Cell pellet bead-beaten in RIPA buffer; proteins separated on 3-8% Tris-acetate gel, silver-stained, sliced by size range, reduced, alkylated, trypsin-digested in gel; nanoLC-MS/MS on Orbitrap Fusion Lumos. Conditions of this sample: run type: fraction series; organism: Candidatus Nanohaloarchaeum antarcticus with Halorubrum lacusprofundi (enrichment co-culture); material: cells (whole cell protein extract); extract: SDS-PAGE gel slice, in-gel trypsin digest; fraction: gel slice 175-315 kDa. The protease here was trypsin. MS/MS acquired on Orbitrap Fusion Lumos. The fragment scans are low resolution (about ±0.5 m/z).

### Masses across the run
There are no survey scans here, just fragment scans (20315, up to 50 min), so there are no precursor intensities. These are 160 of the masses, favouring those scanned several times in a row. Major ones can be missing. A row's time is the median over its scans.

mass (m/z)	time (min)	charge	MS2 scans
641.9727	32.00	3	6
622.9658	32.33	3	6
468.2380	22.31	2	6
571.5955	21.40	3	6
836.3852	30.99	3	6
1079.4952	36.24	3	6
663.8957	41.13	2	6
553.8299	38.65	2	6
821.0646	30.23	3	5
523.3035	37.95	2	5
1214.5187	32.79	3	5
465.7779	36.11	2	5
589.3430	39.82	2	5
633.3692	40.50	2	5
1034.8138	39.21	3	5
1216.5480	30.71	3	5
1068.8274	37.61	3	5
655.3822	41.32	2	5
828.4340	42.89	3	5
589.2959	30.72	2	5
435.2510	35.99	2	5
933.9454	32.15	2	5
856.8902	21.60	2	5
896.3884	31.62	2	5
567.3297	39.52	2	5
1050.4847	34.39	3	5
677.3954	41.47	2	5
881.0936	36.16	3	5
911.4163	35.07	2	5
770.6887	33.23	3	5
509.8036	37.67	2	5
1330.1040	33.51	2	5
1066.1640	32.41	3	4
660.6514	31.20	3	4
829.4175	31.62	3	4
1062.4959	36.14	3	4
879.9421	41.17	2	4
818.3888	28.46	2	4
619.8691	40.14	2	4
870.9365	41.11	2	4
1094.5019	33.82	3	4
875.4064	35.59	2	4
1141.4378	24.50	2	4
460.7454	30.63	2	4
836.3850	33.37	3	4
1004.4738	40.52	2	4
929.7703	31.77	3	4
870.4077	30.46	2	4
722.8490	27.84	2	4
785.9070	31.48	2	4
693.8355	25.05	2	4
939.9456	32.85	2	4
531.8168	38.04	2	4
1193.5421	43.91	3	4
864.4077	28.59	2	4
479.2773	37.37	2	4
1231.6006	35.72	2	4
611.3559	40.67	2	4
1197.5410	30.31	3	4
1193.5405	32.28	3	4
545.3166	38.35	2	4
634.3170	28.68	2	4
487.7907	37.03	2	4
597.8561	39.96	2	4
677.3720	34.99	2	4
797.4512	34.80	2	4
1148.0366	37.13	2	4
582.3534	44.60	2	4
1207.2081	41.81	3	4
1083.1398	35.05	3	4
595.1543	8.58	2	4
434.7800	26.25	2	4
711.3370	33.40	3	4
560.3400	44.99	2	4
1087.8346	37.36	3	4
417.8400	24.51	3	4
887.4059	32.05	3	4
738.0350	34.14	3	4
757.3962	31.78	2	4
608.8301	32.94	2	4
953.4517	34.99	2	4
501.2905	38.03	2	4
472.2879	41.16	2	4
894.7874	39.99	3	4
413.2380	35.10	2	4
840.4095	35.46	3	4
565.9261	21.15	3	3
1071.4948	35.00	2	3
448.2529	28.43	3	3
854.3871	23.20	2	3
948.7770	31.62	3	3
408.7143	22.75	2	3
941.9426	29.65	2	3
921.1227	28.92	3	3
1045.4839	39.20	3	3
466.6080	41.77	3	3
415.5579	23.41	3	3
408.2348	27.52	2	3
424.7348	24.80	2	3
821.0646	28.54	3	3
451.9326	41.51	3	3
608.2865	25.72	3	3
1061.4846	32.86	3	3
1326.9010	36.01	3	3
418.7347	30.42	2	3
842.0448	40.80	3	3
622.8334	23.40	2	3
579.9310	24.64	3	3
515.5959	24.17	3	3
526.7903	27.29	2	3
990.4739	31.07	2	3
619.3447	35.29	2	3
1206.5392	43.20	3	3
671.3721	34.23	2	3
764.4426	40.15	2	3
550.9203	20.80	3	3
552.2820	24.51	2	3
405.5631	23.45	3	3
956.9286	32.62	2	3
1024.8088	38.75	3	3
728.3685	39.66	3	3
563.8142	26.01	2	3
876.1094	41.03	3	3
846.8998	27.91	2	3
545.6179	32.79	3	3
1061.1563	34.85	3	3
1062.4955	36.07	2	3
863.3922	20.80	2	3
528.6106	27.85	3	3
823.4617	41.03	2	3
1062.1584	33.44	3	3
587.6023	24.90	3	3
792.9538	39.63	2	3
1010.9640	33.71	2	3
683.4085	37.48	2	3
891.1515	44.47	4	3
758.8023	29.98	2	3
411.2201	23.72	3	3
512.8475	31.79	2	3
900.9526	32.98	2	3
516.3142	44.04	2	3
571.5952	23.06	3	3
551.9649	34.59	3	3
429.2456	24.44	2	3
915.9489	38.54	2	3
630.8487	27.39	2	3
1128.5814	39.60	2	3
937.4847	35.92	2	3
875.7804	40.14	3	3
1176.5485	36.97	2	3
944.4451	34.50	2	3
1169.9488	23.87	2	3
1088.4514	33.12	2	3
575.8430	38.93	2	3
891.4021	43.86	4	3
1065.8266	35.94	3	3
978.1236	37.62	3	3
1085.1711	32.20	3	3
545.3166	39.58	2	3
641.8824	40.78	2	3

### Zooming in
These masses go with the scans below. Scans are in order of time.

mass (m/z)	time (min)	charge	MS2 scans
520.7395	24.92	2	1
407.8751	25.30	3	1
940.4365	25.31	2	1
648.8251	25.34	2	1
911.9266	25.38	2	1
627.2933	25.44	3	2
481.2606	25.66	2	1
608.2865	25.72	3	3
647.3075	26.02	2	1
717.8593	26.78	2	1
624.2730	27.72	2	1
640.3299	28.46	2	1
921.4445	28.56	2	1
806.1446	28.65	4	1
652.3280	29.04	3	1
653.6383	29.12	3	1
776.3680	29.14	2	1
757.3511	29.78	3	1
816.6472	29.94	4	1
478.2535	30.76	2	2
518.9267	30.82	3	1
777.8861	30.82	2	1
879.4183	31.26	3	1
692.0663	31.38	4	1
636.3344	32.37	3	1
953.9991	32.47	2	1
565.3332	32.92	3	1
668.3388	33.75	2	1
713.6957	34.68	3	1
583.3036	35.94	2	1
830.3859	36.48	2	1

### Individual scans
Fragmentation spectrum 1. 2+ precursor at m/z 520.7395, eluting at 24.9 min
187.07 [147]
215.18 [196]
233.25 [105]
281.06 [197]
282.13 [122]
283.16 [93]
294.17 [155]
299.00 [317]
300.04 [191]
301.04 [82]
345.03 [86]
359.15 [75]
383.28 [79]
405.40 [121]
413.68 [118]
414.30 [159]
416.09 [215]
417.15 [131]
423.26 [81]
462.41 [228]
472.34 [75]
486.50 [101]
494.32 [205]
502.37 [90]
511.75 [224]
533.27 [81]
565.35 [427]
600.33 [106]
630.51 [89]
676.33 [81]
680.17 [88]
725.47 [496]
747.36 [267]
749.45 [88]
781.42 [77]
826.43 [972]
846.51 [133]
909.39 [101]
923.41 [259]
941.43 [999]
Suggested sequence: VDTC[Carbamidomethyl]AAEFK (0.99)
Fragment ions: 941.43 y8; 826.43 y7; 725.47 y6; 565.35 y5; 747.36 b7; 923.41 y8-18; 511.75 parent-18^2; 494.32 y4; 215.18 b2; 294.17 y2; 187.07 a2; 413.68 y7^2; 600.33 b6-18; 423.26 y3

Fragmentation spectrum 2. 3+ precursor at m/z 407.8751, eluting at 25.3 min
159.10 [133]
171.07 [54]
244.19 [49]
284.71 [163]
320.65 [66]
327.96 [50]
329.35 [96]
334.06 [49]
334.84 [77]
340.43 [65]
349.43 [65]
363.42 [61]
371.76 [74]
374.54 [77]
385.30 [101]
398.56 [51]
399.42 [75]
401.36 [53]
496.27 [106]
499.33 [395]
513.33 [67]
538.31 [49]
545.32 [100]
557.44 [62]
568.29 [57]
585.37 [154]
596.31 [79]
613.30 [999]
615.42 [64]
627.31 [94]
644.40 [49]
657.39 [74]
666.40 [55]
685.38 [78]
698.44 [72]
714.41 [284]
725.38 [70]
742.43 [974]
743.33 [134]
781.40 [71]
Suggested sequence: TPEIDGIDHPK (0.98)
Fragment ions: 613.30 b6; 496.27 y4; 781.40 y7; 666.40 y6; 171.07 a2; 244.19 y2

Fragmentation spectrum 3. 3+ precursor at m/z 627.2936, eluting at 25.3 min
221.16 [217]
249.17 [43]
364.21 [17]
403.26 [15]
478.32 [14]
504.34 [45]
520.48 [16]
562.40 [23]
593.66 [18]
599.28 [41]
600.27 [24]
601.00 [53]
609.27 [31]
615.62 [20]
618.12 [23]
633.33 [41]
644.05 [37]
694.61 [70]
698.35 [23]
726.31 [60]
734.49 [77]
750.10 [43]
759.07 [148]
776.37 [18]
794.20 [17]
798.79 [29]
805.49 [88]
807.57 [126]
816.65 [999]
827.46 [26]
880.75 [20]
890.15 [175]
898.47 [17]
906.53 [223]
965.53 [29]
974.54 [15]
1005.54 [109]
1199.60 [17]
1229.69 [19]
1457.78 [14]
Suggested sequence: TFDETSH[Carbamidomethyl]VTATETVER (0.90)
Fragment ions: 816.65 y14^2; 906.53 y8; 221.16 a2; 890.15 y15^2; 759.07 y13^2; 807.57 y14-18^2; 1005.54 y9; 805.49 y7; 734.49 y6; 694.61 y12^2; 504.34 y4; 750.10 y13-18^2; 249.17 b2; 633.33 y5; 644.05 y11^2; 1199.60 y10; 364.21 b3; 974.54 b8; 403.26 y3

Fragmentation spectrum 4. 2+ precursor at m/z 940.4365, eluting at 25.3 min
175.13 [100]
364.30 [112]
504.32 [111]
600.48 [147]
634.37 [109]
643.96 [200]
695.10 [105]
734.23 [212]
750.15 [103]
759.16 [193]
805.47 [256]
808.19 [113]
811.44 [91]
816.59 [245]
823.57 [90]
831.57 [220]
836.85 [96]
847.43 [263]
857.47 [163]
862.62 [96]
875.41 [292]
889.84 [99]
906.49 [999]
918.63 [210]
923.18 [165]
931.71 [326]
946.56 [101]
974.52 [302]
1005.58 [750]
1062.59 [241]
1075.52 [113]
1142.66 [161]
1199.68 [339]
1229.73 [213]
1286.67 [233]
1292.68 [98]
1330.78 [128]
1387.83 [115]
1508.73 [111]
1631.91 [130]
The same neutral mass as scan 3, in a different charge state and at about the same time. Recurring here: that scan's y7, y8, y9, y10, y11^2, y13^2, y14^2 and y15^2.
Suggested sequence: TFDETSH[Carbamidomethyl]VTATETVER (0.70); alternatively TFDE[Carbamidomethyl]TSHVTATETVER (0.05); alternatively anything else (0.25)
Fragment ions (first sequence): 906.49 y8; 1005.58 y9; 1199.68 y10; 931.71 parent-18^2; 974.52 b8; 875.41 b7; 847.43 a7; 805.47 y7; 816.59 y14^2; 1286.67 y11; 643.96 y11^2; 759.16 y13^2; 857.47 b7-18; 600.48 y10^2; 1631.91 y14; 1387.83 y12; 1075.52 b9; 364.30 b3; 504.32 y4; 750.15 y13-18^2; 175.13 y1; 889.84 y15^2

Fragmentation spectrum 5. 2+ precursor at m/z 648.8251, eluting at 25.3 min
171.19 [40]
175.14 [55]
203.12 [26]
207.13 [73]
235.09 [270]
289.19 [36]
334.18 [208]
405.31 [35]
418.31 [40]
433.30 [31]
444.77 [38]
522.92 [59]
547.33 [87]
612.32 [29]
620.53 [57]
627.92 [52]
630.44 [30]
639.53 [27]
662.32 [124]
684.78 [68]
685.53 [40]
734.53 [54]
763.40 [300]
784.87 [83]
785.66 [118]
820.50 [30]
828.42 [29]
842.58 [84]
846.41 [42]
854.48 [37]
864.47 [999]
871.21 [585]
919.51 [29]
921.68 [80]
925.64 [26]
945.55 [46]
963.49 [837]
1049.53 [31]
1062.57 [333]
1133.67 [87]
Suggested sequence: YAVVTTDETAAR (0.99)
Fragment ions: 864.47 y8; 963.49 y9; 1062.57 y10; 763.40 y7; 235.09 b2; 334.18 b3; 662.32 y6; 547.33 y5; 1133.67 y11; 207.13 a2; 522.92 y10-18^2; 175.14 y1; 945.55 y9-18; 846.41 y8-18; 418.31 y4; 405.31 a4; 433.30 b4

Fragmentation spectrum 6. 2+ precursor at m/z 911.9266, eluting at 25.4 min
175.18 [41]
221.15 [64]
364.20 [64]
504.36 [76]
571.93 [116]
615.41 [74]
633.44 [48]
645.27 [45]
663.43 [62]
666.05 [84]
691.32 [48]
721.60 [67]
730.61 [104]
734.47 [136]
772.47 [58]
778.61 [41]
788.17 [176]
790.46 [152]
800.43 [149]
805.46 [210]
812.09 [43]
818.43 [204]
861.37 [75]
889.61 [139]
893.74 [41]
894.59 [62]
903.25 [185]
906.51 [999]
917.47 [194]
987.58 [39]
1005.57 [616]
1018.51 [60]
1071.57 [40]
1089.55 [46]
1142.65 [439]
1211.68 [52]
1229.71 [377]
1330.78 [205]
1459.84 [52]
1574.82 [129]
Compared with scan 3, the neutral mass is about 57.02 Da lighter. Shared peaks include that scan's b3, y4, y5, y6, y7, y8 and y9. Moved by the same mass, divided by the ion's charge: scan 3's b8 to 917.47, y10 to 1142.65, y12^2 to 666.05, y13^2 to 730.61, y14^2 to 788.17.
Suggested sequence: TFDETSHVTATETVER (0.99)
Fragment ions: 906.51 y8; 1005.57 y9; 1142.65 y10; 1229.71 y11; 805.46 y7; 1330.78 y12; 818.43 b7; 917.47 b8; 903.25 parent-18^2; 788.17 y14^2; 790.46 a7; 800.43 b7-18; 889.61 y8-17 or a8; 734.47 y6; 1574.82 y14; 571.93 y10^2; 730.61 y13^2; 666.05 y12^2; 504.36 y4; 861.37 y15^2; 721.60 y13-18^2; 221.15 a2; 364.20 b3; 663.43 b6-18; 1018.51 b9; 1211.68 y11-18; 1459.84 y13; 633.44 y5; 1089.55 b10; 175.18 y1; 1071.57 b10-18; 987.58 y9-18

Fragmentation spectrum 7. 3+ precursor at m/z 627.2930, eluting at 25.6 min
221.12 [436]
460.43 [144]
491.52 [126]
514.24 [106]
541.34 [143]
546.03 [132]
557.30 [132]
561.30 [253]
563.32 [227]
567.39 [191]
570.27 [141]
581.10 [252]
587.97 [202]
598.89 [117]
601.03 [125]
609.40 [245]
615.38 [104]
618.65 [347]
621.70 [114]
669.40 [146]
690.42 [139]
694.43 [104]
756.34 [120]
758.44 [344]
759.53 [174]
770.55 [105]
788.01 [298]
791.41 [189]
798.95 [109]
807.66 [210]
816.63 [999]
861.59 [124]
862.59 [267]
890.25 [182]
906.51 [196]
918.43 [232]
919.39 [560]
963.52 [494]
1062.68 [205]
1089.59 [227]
The same precursor as scan 3 and at about the same time. A modification may sit on another residue here, which would move the fragments between the two sites. Recurring here: scan 3's y12^2, y14^2 and y15^2.
Suggested sequence: TFDETSHVTATETVE[Carbamidomethyl]R (0.70); alternatively anything else (0.30)
Fragment ions: 816.63 y14^2; 963.52 y8; 221.12 a2; 758.44 y13^2; 862.59 y7; 561.30 y4; 1089.59 b10; 807.66 y14-18^2; 1062.68 y9; 791.41 y6; 890.25 y15^2; 460.43 y3; 690.42 y5; 621.70 parent-18^3; 694.43 y12^2

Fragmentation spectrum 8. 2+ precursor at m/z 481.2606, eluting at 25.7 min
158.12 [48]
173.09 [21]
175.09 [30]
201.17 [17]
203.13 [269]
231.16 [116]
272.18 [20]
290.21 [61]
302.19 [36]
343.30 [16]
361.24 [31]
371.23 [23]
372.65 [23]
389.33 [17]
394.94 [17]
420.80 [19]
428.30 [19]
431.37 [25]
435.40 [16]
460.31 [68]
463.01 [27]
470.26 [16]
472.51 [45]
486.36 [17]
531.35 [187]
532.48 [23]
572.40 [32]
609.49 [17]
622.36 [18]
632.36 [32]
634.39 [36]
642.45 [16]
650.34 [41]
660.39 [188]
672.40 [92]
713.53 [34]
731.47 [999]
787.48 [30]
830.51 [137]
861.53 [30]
Suggested sequence: MVAEAVVSR (0.99)
Fragment ions: 731.47 y7; 203.13 a2; 660.39 y6; 531.35 y5; 830.51 y8; 231.16 b2; 672.40 a7; 460.31 y4; 158.12 y1-17; 472.51 parent-18^2; 302.19 b3; 713.53 y7-18; 361.24 y3; 787.48 b8; 175.09 y1; 431.37 b4; 532.48 y5 M+1

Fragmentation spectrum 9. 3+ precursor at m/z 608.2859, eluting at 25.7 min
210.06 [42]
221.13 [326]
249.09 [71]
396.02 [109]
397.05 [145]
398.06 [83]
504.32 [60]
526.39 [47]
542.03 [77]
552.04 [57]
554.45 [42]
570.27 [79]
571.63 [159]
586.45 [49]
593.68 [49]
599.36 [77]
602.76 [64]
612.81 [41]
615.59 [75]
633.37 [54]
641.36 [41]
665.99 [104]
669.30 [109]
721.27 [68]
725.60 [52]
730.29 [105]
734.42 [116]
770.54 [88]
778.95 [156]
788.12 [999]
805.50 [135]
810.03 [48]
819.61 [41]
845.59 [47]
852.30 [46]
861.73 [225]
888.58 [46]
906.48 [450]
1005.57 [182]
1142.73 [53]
The same neutral mass as scan 6, at another charge and at about the same time. Shared peaks include that scan's y8, y9, y10, y10^2, y12^2, y13^2, y14^2 and y15^2.
Suggested sequence: TFDETSHVTATETVER (0.99)
Fragment ions: 788.12 y14^2; 906.48 y8; 221.13 a2; 861.73 y15^2; 1005.57 y9; 571.63 y10^2; 778.95 y14-18^2; 805.50 y7; 734.42 y6; 730.29 y13^2; 665.99 y12^2; 615.59 y11^2; 249.09 b2; 504.32 y4; 633.37 y5; 1142.73 y10

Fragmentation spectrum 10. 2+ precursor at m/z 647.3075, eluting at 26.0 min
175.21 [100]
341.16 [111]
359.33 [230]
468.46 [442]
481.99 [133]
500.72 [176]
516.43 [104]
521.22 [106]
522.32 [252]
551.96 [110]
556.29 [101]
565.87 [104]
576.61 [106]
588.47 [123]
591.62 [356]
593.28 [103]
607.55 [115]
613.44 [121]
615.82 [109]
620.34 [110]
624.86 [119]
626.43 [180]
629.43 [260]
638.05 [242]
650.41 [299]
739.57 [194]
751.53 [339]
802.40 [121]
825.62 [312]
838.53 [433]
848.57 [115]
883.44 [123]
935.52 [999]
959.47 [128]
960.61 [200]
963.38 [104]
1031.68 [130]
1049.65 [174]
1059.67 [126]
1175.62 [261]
Suggested sequence: EDNPSTQYALR (0.99)
Fragment ions: 935.52 y8; 468.46 y8^2; 838.53 y7; 751.53 y6; 650.41 y5; 522.32 y4; 359.33 y3; 1049.65 y9; 1031.68 y9-18; 341.16 b3-18; 175.21 y1

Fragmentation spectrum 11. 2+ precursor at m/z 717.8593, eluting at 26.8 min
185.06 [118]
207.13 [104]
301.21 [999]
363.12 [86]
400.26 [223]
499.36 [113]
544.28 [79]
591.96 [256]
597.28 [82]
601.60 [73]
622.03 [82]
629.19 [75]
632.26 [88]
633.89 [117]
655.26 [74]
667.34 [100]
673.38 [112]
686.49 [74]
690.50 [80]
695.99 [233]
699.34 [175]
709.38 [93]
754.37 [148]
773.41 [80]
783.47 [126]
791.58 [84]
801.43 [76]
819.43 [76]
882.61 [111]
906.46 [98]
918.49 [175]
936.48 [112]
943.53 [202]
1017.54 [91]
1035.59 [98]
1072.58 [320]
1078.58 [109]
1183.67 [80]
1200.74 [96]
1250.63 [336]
Suggested sequence: YAQEDETVVVPGK (0.99)
Fragment ions: 301.21 y3; 1072.58 y10; 591.96 y11-18^2; 400.26 y4; 943.53 y9; 918.49 b8-18; 699.34 y7; 499.36 y5; 936.48 b8; 207.13 a2; 1035.59 b9; 1200.74 y11; 1017.54 b9-18; 363.12 b3; 1183.67 y11-17; 819.43 b7-18

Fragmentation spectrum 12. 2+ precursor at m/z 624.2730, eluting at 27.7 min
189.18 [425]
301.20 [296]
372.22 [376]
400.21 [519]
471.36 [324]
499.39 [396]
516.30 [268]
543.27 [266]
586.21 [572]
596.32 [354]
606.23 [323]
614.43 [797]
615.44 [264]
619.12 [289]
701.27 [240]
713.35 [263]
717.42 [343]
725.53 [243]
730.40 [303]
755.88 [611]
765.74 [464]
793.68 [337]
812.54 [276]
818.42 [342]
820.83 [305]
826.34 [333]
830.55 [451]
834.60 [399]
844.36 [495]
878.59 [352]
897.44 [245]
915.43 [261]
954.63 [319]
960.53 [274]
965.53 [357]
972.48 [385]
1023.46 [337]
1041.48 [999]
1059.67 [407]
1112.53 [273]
Suggested sequence: GAGDVVDDDAGSAV (0.99)
Fragment ions: 1041.48 b12-18; 614.43 b7; 400.21 b5; 844.36 b9; 189.18 y2; 499.39 b6; 972.48 b11; 372.22 a5; 596.32 b7-18; 471.36 a6; 301.20 b4; 1112.53 b13-18; 915.43 b10; 897.44 b10-18

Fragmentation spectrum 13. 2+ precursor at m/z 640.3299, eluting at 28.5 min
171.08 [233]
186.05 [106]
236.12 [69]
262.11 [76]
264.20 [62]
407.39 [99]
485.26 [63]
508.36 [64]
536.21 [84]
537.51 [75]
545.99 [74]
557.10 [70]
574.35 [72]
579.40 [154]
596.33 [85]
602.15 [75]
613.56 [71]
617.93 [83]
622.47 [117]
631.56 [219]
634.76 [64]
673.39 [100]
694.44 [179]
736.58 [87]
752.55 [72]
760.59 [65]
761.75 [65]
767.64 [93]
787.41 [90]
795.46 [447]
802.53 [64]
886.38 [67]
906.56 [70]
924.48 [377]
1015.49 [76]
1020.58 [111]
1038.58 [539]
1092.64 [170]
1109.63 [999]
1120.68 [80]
Suggested sequence: AVANETDATFIK (0.99)
Fragment ions: 1109.63 y10; 1038.58 y9; 795.46 y7; 924.48 y8; 171.08 b2; 631.56 parent-18^2; 694.44 y6; 1092.64 y10-17; 579.40 y5; 1020.58 b10 or y9-18; 673.39 a7; 407.39 y3; 906.56 y8-18; 508.36 y4; 485.26 b5

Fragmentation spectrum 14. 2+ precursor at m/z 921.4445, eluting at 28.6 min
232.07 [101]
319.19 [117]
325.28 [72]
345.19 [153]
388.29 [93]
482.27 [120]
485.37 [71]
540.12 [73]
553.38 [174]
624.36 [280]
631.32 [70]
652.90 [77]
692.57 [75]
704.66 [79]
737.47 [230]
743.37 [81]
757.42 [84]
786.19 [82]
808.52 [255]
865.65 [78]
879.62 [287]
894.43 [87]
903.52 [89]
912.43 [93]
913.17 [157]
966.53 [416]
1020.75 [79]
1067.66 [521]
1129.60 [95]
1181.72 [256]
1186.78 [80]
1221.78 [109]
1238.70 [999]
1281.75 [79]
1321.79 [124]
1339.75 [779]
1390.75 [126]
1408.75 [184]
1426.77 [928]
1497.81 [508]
Suggested sequence: LAC[Carbamidomethyl]ASTGNTSAALAAYGSR (0.99)
Fragment ions: 1238.70 y13; 1426.77 y15; 1339.75 y14; 1067.66 y11; 1497.81 y16; 966.53 y10; 879.62 y9; 624.36 y6; 1181.72 y12; 808.52 y8; 737.47 y7; 1408.75 y15-18; 553.38 y5; 345.19 b3; 1321.79 y14-18; 482.27 y4; 319.19 y3; 388.29 a4; 912.43 parent-18^2; 757.42 b8-18; 485.37 b5-18

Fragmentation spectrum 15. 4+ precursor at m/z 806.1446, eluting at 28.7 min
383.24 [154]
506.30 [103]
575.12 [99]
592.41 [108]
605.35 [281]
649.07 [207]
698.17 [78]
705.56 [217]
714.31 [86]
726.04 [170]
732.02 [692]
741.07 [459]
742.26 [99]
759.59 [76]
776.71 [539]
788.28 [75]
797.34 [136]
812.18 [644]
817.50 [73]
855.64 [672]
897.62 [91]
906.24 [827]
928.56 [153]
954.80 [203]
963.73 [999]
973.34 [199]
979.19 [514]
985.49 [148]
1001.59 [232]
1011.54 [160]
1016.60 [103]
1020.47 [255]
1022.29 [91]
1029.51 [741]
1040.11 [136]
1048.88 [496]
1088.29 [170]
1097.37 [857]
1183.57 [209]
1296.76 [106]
Suggested sequence: ASEPTRGDNTPGLDTSAAALGHERPDVPAYR (0.99)
Fragment ions: 963.73 y18^2 or b20^2; 1097.37 y21^2; 906.24 y17^2; 1029.51 b10; 732.02 y21^3; 855.64 y16^2; 812.18 y15^2; 776.71 y14^2; 979.19 y28^3; 1048.88 y20^2; 741.07 y13^2; 605.35 y5; 1020.47 y19^2; 705.56 y12^2; 1183.57 b12; 649.07 b13^2 or y11^2; 1088.29 y21-18^2; 928.56 b9; 797.34 b8-17; 592.41 b12^2; 1296.76 y11; 506.30 y4; 759.59 y22-18^3; 817.50 y7

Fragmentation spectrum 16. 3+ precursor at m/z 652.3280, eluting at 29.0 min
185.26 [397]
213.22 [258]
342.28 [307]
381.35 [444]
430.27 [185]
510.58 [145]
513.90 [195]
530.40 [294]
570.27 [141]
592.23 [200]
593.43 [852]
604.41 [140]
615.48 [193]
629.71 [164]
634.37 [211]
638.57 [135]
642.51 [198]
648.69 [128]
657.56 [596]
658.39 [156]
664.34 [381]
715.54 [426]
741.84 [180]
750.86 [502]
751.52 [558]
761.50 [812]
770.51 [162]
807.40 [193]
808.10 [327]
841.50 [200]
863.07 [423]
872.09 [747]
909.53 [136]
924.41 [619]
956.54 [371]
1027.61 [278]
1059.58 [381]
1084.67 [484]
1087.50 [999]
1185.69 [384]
Suggested sequence: LVEIADETGADAISHGATGK (0.99)
Fragment ions: 593.43 y13^2 or b12^2; 872.09 y18^2; 657.56 y7; 750.86 y16^2; 1084.67 y12; 715.54 y15^2; 185.26 a2; 1185.69 y13 or b12; 956.54 y10; 342.28 b3; 1027.61 y11; 213.22 b2; 841.50 y9; 807.40 y17^2; 741.84 y16-18^2; 770.51 y8 or b7; 658.39 y7 M+1; 570.27 y6

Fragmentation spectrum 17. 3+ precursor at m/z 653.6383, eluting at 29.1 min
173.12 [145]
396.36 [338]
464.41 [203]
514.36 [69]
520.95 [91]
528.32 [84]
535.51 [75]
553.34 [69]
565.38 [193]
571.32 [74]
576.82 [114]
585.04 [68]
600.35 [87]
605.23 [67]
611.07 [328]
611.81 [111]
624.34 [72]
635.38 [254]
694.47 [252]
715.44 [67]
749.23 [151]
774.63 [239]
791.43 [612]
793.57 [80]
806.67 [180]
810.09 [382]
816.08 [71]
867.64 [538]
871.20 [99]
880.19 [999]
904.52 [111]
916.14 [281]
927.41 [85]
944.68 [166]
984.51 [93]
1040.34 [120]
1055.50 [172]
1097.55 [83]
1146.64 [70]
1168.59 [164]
Suggested sequence: AGPDAC[Carbamidomethyl]RPDDLPEGYGLR (0.99)
Fragment ions: 791.43 y7; 867.64 y15^2; 810.09 y14^2; 396.36 y7^2; 611.07 y16^3; 916.14 y16^2; 694.47 y6 or y12^2; 774.63 y13^2; 565.38 y5; 1055.50 b10; 944.68 y17^2; 1168.59 b11; 173.12 y3^2; 904.52 y8; 528.32 b10^2; 585.04 b11^2

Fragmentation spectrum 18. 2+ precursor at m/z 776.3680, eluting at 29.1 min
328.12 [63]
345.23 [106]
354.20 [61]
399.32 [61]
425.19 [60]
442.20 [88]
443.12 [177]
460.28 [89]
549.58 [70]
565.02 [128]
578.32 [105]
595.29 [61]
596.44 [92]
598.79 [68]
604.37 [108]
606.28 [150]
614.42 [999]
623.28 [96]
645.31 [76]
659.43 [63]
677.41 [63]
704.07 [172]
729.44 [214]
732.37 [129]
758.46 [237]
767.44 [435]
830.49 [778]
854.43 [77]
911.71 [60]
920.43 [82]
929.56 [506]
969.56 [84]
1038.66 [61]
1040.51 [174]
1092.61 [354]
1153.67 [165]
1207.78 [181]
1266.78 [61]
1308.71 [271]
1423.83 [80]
Suggested sequence: QDTDYVTDPTAIGR (0.99)
Fragment ions: 614.42 y6; 830.49 y8; 929.56 y9; 767.44 parent-18^2; 1092.61 y10; 1308.71 y12; 729.44 y7; 1207.78 y11; 443.12 b4-17; 606.28 b5-17; 604.37 y11^2; 345.23 b3 or y3; 623.28 b5; 596.44 y6-18; 460.28 b4; 442.20 b4-18; 920.43 b8-18; 1423.83 y13; 328.12 b3-17; 399.32 y4-17; 595.29 a5

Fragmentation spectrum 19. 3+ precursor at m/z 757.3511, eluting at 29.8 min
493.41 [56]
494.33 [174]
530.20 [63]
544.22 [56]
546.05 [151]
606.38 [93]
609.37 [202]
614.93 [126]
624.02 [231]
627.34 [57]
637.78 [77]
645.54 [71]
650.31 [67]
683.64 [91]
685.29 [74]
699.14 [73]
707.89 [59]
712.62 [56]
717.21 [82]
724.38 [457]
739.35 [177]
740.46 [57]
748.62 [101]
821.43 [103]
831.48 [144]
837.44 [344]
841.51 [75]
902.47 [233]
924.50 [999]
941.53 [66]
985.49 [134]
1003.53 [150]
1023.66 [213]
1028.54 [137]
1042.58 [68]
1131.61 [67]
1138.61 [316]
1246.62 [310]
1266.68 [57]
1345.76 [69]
Suggested sequence: FASTHTGEATQN[Deamidated]VSLDDYVGR at M+1 (0.90)
Fragment ions: 924.50 y8; 724.38 y6; 837.44 y7; 1138.61 y10; 1246.62 b12; 902.47 b9; 624.02 b12^2; 1023.66 y9; 609.37 y5; 494.33 y4; 1003.53 b10; 831.48 b8; 985.49 b10-18; 614.93 b12-18^2; 717.21 b14^2; 645.54 b6; 1345.76 b13; 1131.61 b11; 707.89 b14-18^2; 1266.68 y11; 627.34 b6-18; 544.22 b5; 493.41 b10-18^2

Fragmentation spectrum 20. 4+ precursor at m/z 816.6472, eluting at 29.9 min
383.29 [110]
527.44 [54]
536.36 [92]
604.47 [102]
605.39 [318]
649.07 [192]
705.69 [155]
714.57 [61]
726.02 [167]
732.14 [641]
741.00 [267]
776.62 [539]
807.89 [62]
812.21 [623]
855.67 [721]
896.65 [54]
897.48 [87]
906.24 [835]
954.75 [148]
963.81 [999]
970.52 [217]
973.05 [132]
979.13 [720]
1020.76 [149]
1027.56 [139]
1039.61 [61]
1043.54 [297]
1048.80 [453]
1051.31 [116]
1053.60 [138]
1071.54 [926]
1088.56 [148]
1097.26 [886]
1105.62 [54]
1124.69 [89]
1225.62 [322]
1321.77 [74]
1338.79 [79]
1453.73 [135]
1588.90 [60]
Compared with scan 15, the neutral mass is about 42.01 Da heavier. Shared peaks include scan 15's y13^2, y14^2, y16^2, y17^2, y20^2, y21^2, y21^3 and y28^3. Moved by the same mass: scan 15's b9 to 970.52, b10 to 1071.54, b12 to 1225.62.
Suggested sequence: [Acetyl]-ASEPTRGDNTPGLDTSAAALGHERPDVPAYR (0.99)
Fragment ions: 963.81 y18^2; 1071.54 b10; 1097.26 y21^2; 906.24 y17^2; 855.67 y16^2; 979.13 y28^3; 732.14 y21^3; 776.62 y14^2; 1048.80 y20^2; 1225.62 b12; 605.39 y5; 1043.54 a10; 741.00 y13^2; 970.52 b9; 649.07 y11^2; 705.69 y12^2; 954.75 y18-18^2; 1053.60 b10-18; 1453.73 b14; 973.05 y28-18^3; 1051.31 y30^3; 604.47 y17^3 or b12-18^2; 536.36 b10^2; 1338.79 b13; 1039.61 y20-18^2; 527.44 b10-18^2

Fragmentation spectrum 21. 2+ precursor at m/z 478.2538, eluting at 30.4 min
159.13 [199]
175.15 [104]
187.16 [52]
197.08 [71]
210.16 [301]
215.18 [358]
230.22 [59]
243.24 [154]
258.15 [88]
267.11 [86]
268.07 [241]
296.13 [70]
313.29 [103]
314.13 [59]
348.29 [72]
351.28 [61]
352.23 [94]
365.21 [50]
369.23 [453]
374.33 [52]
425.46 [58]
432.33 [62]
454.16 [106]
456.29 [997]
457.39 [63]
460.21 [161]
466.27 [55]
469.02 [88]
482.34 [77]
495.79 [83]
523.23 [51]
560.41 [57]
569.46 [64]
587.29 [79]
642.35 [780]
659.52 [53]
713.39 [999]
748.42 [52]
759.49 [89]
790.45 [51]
Suggested sequence: ELAWSPPR (0.99)
Fragment ions: 713.39 y6; 456.29 y4; 642.35 y5; 369.23 y3; 215.18 a2; 159.13 imm(W); 243.24 b2; 175.15 y1; 352.23 y3-17; 469.02 parent-18^2; 587.29 b5; 482.34 b4-18; 296.13 b3-18; 457.39 y4 M+1; 351.28 y3-18

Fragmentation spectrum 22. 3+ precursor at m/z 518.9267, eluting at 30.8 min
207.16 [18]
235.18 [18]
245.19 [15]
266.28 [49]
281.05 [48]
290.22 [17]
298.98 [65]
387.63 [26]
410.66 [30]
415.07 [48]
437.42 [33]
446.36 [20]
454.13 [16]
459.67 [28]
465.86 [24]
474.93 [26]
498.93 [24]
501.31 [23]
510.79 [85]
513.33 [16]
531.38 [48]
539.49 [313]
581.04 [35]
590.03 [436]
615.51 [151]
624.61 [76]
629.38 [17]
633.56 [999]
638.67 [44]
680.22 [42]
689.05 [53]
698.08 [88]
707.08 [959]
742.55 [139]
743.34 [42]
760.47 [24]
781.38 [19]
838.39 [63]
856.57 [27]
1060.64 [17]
Suggested sequence: AAFSTGFLNDARER (0.99)
Fragment ions: 633.56 y11^2; 707.08 y12^2; 590.03 y10^2; 539.49 y9^2; 742.55 y13^2; 698.08 y12-18^2; 510.79 y8^2; 266.28 y4^2; 531.38 y4; 437.42 y7^2; 760.47 y6; 446.36 b9-18^2; 290.22 b3

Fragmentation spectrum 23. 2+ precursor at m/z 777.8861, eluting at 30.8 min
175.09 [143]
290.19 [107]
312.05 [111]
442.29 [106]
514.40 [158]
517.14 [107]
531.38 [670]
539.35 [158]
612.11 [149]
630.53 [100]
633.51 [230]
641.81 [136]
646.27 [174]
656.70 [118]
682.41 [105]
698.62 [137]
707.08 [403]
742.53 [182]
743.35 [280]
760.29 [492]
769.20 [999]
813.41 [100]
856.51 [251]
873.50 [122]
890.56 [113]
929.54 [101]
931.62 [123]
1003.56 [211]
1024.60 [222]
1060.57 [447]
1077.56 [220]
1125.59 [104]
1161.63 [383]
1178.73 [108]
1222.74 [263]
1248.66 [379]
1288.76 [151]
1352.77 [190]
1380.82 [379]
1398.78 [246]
The same neutral mass as scan 22, in a different charge state and at about the same time. Shared peaks include that scan's b3, y4, y6, y9^2, y11^2, y12^2 and y13^2.
Suggested sequence: AAFSTGFLNDARER (0.99)
Fragment ions: 769.20 parent-18^2; 531.38 y4; 760.29 y6; 1060.57 y9-17; 707.08 y12^2; 1161.63 y10-17; 1248.66 y11-17; 1380.82 b13; 743.35 y6-17; 856.51 y7-17; 633.51 y11^2; 1024.60 b10; 1077.56 y9; 1003.56 y8-17; 1352.77 a13; 742.53 y13^2; 646.27 y5; 539.35 y9^2; 514.40 y4-17; 175.09 y1; 873.50 y7; 1178.73 y10; 290.19 b3; 517.14 b6-18; 442.29 y3-18; 682.41 b7

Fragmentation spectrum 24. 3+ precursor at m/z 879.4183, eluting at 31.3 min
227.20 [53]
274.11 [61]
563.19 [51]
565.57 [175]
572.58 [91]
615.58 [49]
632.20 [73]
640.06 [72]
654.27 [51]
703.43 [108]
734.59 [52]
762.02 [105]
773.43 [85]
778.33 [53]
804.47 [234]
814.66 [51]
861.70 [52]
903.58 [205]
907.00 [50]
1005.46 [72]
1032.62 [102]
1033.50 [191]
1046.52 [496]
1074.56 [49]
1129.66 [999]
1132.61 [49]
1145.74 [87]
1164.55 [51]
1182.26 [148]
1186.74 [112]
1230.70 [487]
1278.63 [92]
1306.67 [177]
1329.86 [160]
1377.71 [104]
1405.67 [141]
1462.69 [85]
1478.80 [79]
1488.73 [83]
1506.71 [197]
Suggested sequence: SWAGSDRDGNPYVTPEVTANTLER at M+1 (0.99)
Fragment ions: 1129.66 y10; 1046.52 b10; 1230.70 y11; 804.47 y7; 903.58 y8; 1506.71 b14; 1306.67 b12; 565.57 y10^2; 1329.86 y12; 1405.67 b13; 703.43 y6; 1377.71 a13; 1032.62 y9; 1278.63 a12; 572.58 b11^2; 1488.73 b14-18; 274.11 b2; 654.27 b12^2

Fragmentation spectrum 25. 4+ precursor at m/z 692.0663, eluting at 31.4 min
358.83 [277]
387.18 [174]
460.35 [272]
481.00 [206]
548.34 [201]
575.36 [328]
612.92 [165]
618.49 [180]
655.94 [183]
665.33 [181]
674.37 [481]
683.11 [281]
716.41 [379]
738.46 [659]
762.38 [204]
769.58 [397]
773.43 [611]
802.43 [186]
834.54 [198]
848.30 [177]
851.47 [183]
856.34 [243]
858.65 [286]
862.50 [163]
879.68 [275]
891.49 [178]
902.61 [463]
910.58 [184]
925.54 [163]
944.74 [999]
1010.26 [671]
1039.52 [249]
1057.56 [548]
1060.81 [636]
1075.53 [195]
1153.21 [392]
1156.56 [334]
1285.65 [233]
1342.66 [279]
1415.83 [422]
Suggested sequence: SSSVVGETMGDYHPHGDSAIYDTLAR (0.99)
Fragment ions: 944.74 y17^2; 1010.26 y18^2; 738.46 y6; 1060.81 y19^2; 1415.83 y13; 769.58 y21^3 or b22^3; 575.36 y5; 858.65 y15^2; 460.35 y4 or b5; 548.34 b16^3; 834.54 y7-17; 802.43 y22^3; 851.47 y7

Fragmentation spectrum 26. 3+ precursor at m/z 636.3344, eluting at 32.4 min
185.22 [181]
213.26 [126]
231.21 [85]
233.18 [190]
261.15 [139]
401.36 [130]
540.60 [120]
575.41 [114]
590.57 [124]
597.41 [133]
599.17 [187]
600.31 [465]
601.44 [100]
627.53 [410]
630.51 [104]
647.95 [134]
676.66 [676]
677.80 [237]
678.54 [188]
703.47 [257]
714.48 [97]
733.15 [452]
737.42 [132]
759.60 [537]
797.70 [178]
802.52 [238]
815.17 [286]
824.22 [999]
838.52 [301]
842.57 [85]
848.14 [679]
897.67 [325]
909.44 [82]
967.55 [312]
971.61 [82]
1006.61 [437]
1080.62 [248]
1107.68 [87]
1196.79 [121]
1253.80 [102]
Suggested sequence: IFEYTGPGAEKLSIPER (0.99)
Fragment ions: 824.22 y15^2; 759.60 y14^2; 627.53 y12^2; 897.67 y16^2; 802.52 b15^2; 233.18 a2; 599.17 y11^2; 261.15 b2; 597.41 b11^2; 401.36 y3; 1196.79 y11; 630.51 parent-18^3; 1253.80 y12; 714.48 y6; 842.57 y7; 971.61 y8

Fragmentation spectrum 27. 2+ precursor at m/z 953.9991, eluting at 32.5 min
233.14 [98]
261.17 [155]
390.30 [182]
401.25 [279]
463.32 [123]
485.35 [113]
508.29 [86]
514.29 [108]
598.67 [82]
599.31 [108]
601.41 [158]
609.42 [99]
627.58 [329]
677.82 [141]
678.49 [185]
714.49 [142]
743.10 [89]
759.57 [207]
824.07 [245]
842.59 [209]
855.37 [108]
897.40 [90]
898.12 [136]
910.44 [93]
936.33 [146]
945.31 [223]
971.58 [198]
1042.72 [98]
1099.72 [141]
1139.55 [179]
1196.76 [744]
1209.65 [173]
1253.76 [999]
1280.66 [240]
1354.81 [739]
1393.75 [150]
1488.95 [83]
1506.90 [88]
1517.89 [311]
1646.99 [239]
The same neutral mass as scan 26, in a different charge state and at about the same time. The peaks in common include scan 26's y7, y8, y11, y12, y12^2, y14^2, y15^2 and y16^2.
Suggested sequence: IFEYTGPGAEKLSIPER (0.99)
Fragment ions: 1253.76 y12; 1196.76 y11; 1354.81 y13; 627.58 y12^2; 1517.89 y14; 401.25 y3; 824.07 y15^2; 1646.99 y15; 945.31 parent-18^2; 842.59 y7; 759.57 y14^2; 971.58 y8; 390.30 b3; 601.41 y5; 261.17 b2; 1393.75 b13; 714.49 y6; 1099.72 y10; 677.82 y13^2; 514.29 y4; 233.14 a2; 1042.72 y9; 897.40 y16^2; 1506.90 b14; 1488.95 b14-18

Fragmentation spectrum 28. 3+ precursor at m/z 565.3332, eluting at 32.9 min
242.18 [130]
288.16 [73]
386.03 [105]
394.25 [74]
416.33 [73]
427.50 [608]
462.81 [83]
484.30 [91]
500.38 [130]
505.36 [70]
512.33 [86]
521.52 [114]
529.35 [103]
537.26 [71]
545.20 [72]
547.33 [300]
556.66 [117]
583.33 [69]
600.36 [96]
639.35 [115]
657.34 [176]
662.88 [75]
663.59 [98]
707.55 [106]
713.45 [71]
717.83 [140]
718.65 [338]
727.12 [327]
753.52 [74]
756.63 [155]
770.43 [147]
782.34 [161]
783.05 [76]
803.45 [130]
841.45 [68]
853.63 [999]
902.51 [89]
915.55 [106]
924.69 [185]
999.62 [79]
Suggested sequence: IQQGDDLAPGVLKIVK (0.99)
Fragment ions: 853.63 y8; 427.50 y8^2; 727.12 y14^2; 547.33 b11^2; 924.69 y9; 657.34 b6; 756.63 y7; 770.43 b7; 242.18 b2; 639.35 b6-18; 600.36 y5; 462.81 y9^2; 662.88 y13^2; 753.52 b7-17; 841.45 b8

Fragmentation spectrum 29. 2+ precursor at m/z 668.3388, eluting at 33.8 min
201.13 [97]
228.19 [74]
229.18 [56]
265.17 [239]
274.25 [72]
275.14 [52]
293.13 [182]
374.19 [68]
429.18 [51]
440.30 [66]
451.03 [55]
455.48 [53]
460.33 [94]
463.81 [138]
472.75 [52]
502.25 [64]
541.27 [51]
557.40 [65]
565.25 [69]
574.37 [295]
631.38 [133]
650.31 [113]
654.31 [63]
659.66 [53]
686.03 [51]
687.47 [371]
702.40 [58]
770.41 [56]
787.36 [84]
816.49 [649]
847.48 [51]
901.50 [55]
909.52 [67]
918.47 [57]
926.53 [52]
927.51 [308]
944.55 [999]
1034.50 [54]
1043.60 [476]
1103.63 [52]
Suggested sequence: EYVQELNWVR (0.99)
Fragment ions: 944.55 y7; 816.49 y6; 1043.60 y8; 687.47 y5; 927.51 y7-17; 574.37 y4; 265.17 a2; 293.13 b2; 463.81 y7-18^2; 631.38 b5-18; 460.33 y3; 274.25 y2; 374.19 b3-18; 557.40 y4-17; 502.25 b4-18; 1034.50 a8; 472.75 y7^2; 926.53 y7-18

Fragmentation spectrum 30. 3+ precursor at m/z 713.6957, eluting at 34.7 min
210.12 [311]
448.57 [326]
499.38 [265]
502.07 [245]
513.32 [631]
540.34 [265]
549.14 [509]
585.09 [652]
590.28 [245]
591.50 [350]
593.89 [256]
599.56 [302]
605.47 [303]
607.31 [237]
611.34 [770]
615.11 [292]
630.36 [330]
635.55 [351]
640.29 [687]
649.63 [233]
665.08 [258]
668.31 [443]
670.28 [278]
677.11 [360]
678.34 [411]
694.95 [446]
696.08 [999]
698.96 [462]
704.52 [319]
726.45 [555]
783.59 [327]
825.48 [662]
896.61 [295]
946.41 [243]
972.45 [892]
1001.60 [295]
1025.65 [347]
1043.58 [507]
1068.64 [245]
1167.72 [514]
Suggested sequence: ITRVEPSLEAAFVDYGSER (0.99)
Fragment ions: 972.45 y8; 611.34 y5; 825.48 y7; 513.32 b9^2; 726.45 y6; 1167.72 b11; 549.14 b10^2; 1043.58 y9; 1025.65 b9; 783.59 b7; 599.56 b5; 896.61 b8

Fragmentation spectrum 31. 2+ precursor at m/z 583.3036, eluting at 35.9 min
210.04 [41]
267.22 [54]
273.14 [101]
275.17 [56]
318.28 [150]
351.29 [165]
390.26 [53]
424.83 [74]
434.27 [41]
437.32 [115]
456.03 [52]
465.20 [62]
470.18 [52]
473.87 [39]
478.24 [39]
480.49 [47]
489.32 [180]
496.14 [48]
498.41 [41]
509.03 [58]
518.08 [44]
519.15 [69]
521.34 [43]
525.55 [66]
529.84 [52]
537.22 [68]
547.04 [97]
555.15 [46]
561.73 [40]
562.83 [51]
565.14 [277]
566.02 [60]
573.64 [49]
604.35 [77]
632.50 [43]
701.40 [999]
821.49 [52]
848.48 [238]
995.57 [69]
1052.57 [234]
Suggested sequence: IGFFPDVGASR (0.99)
Fragment ions: 701.40 y7; 848.48 y8; 1052.57 y10; 489.32 y5; 351.29 y7^2; 318.28 b3; 437.32 a4; 604.35 y6; 424.83 y8^2; 995.57 y9; 465.20 b4; 390.26 y4; 498.41 y9^2

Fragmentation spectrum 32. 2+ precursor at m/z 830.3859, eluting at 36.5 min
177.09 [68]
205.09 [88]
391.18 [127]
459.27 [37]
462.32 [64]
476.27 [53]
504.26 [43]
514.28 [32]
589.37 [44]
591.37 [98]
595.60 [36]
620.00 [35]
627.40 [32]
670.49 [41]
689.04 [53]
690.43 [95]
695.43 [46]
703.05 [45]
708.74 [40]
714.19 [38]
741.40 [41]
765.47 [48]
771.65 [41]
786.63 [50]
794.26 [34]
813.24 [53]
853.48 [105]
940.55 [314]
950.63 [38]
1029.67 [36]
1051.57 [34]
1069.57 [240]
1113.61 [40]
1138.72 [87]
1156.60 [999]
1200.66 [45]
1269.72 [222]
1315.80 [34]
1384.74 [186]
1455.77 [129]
Suggested sequence: GFADISESYVETWR (0.99)
Fragment ions: 1156.60 y9; 940.55 y7; 1069.57 y8 or b10; 1269.72 y10; 1384.74 y11; 1455.77 y12; 391.18 b4; 853.48 y6; 591.37 y4 or b6; 690.43 y5; 205.09 b2; 1138.72 y9-18; 177.09 a2; 462.32 y3; 476.27 a5; 504.26 b5

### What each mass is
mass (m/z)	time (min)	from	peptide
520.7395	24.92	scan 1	VDTC[Carbamidomethyl]AAEFK
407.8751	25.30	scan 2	TPEIDGIDHPK
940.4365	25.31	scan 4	TFDETSH[Carbamidomethyl]VTATETVER (uncertain)
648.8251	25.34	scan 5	YAVVTTDETAAR
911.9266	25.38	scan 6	TFDETSHVTATETVER
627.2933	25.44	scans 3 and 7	TFDETSH[Carbamidomethyl]VTATETVER
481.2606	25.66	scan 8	MVAEAVVSR
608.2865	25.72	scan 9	TFDETSHVTATETVER
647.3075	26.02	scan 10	EDNPSTQYALR
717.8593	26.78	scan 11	YAQEDETVVVPGK
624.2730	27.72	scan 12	GAGDVVDDDAGSAV
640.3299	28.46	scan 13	AVANETDATFIK
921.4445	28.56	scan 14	LAC[Carbamidomethyl]ASTGNTSAALAAYGSR
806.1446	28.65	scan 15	ASEPTRGDNTPGLDTSAAALGHERPDVPAYR
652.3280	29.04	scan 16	LVEIADETGADAISHGATGK
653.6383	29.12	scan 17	AGPDAC[Carbamidomethyl]RPDDLPEGYGLR
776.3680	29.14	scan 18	QDTDYVTDPTAIGR
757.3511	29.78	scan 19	FASTHTGEATQN[Deamidated]VSLDDYVGR at M+1
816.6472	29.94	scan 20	[Acetyl]-ASEPTRGDNTPGLDTSAAALGHERPDVPAYR
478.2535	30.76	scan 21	ELAWSPPR
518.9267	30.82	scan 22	AAFSTGFLNDARER
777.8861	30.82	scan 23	AAFSTGFLNDARER
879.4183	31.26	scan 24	SWAGSDRDGNPYVTPEVTANTLER at M+1
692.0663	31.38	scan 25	SSSVVGETMGDYHPHGDSAIYDTLAR
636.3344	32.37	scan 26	IFEYTGPGAEKLSIPER
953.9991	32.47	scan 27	IFEYTGPGAEKLSIPER
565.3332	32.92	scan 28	IQQGDDLAPGVLKIVK
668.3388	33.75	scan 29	EYVQELNWVR
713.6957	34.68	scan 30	ITRVEPSLEAAFVDYGSER
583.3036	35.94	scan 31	IGFFPDVGASR
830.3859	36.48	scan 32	GFADISESYVETWR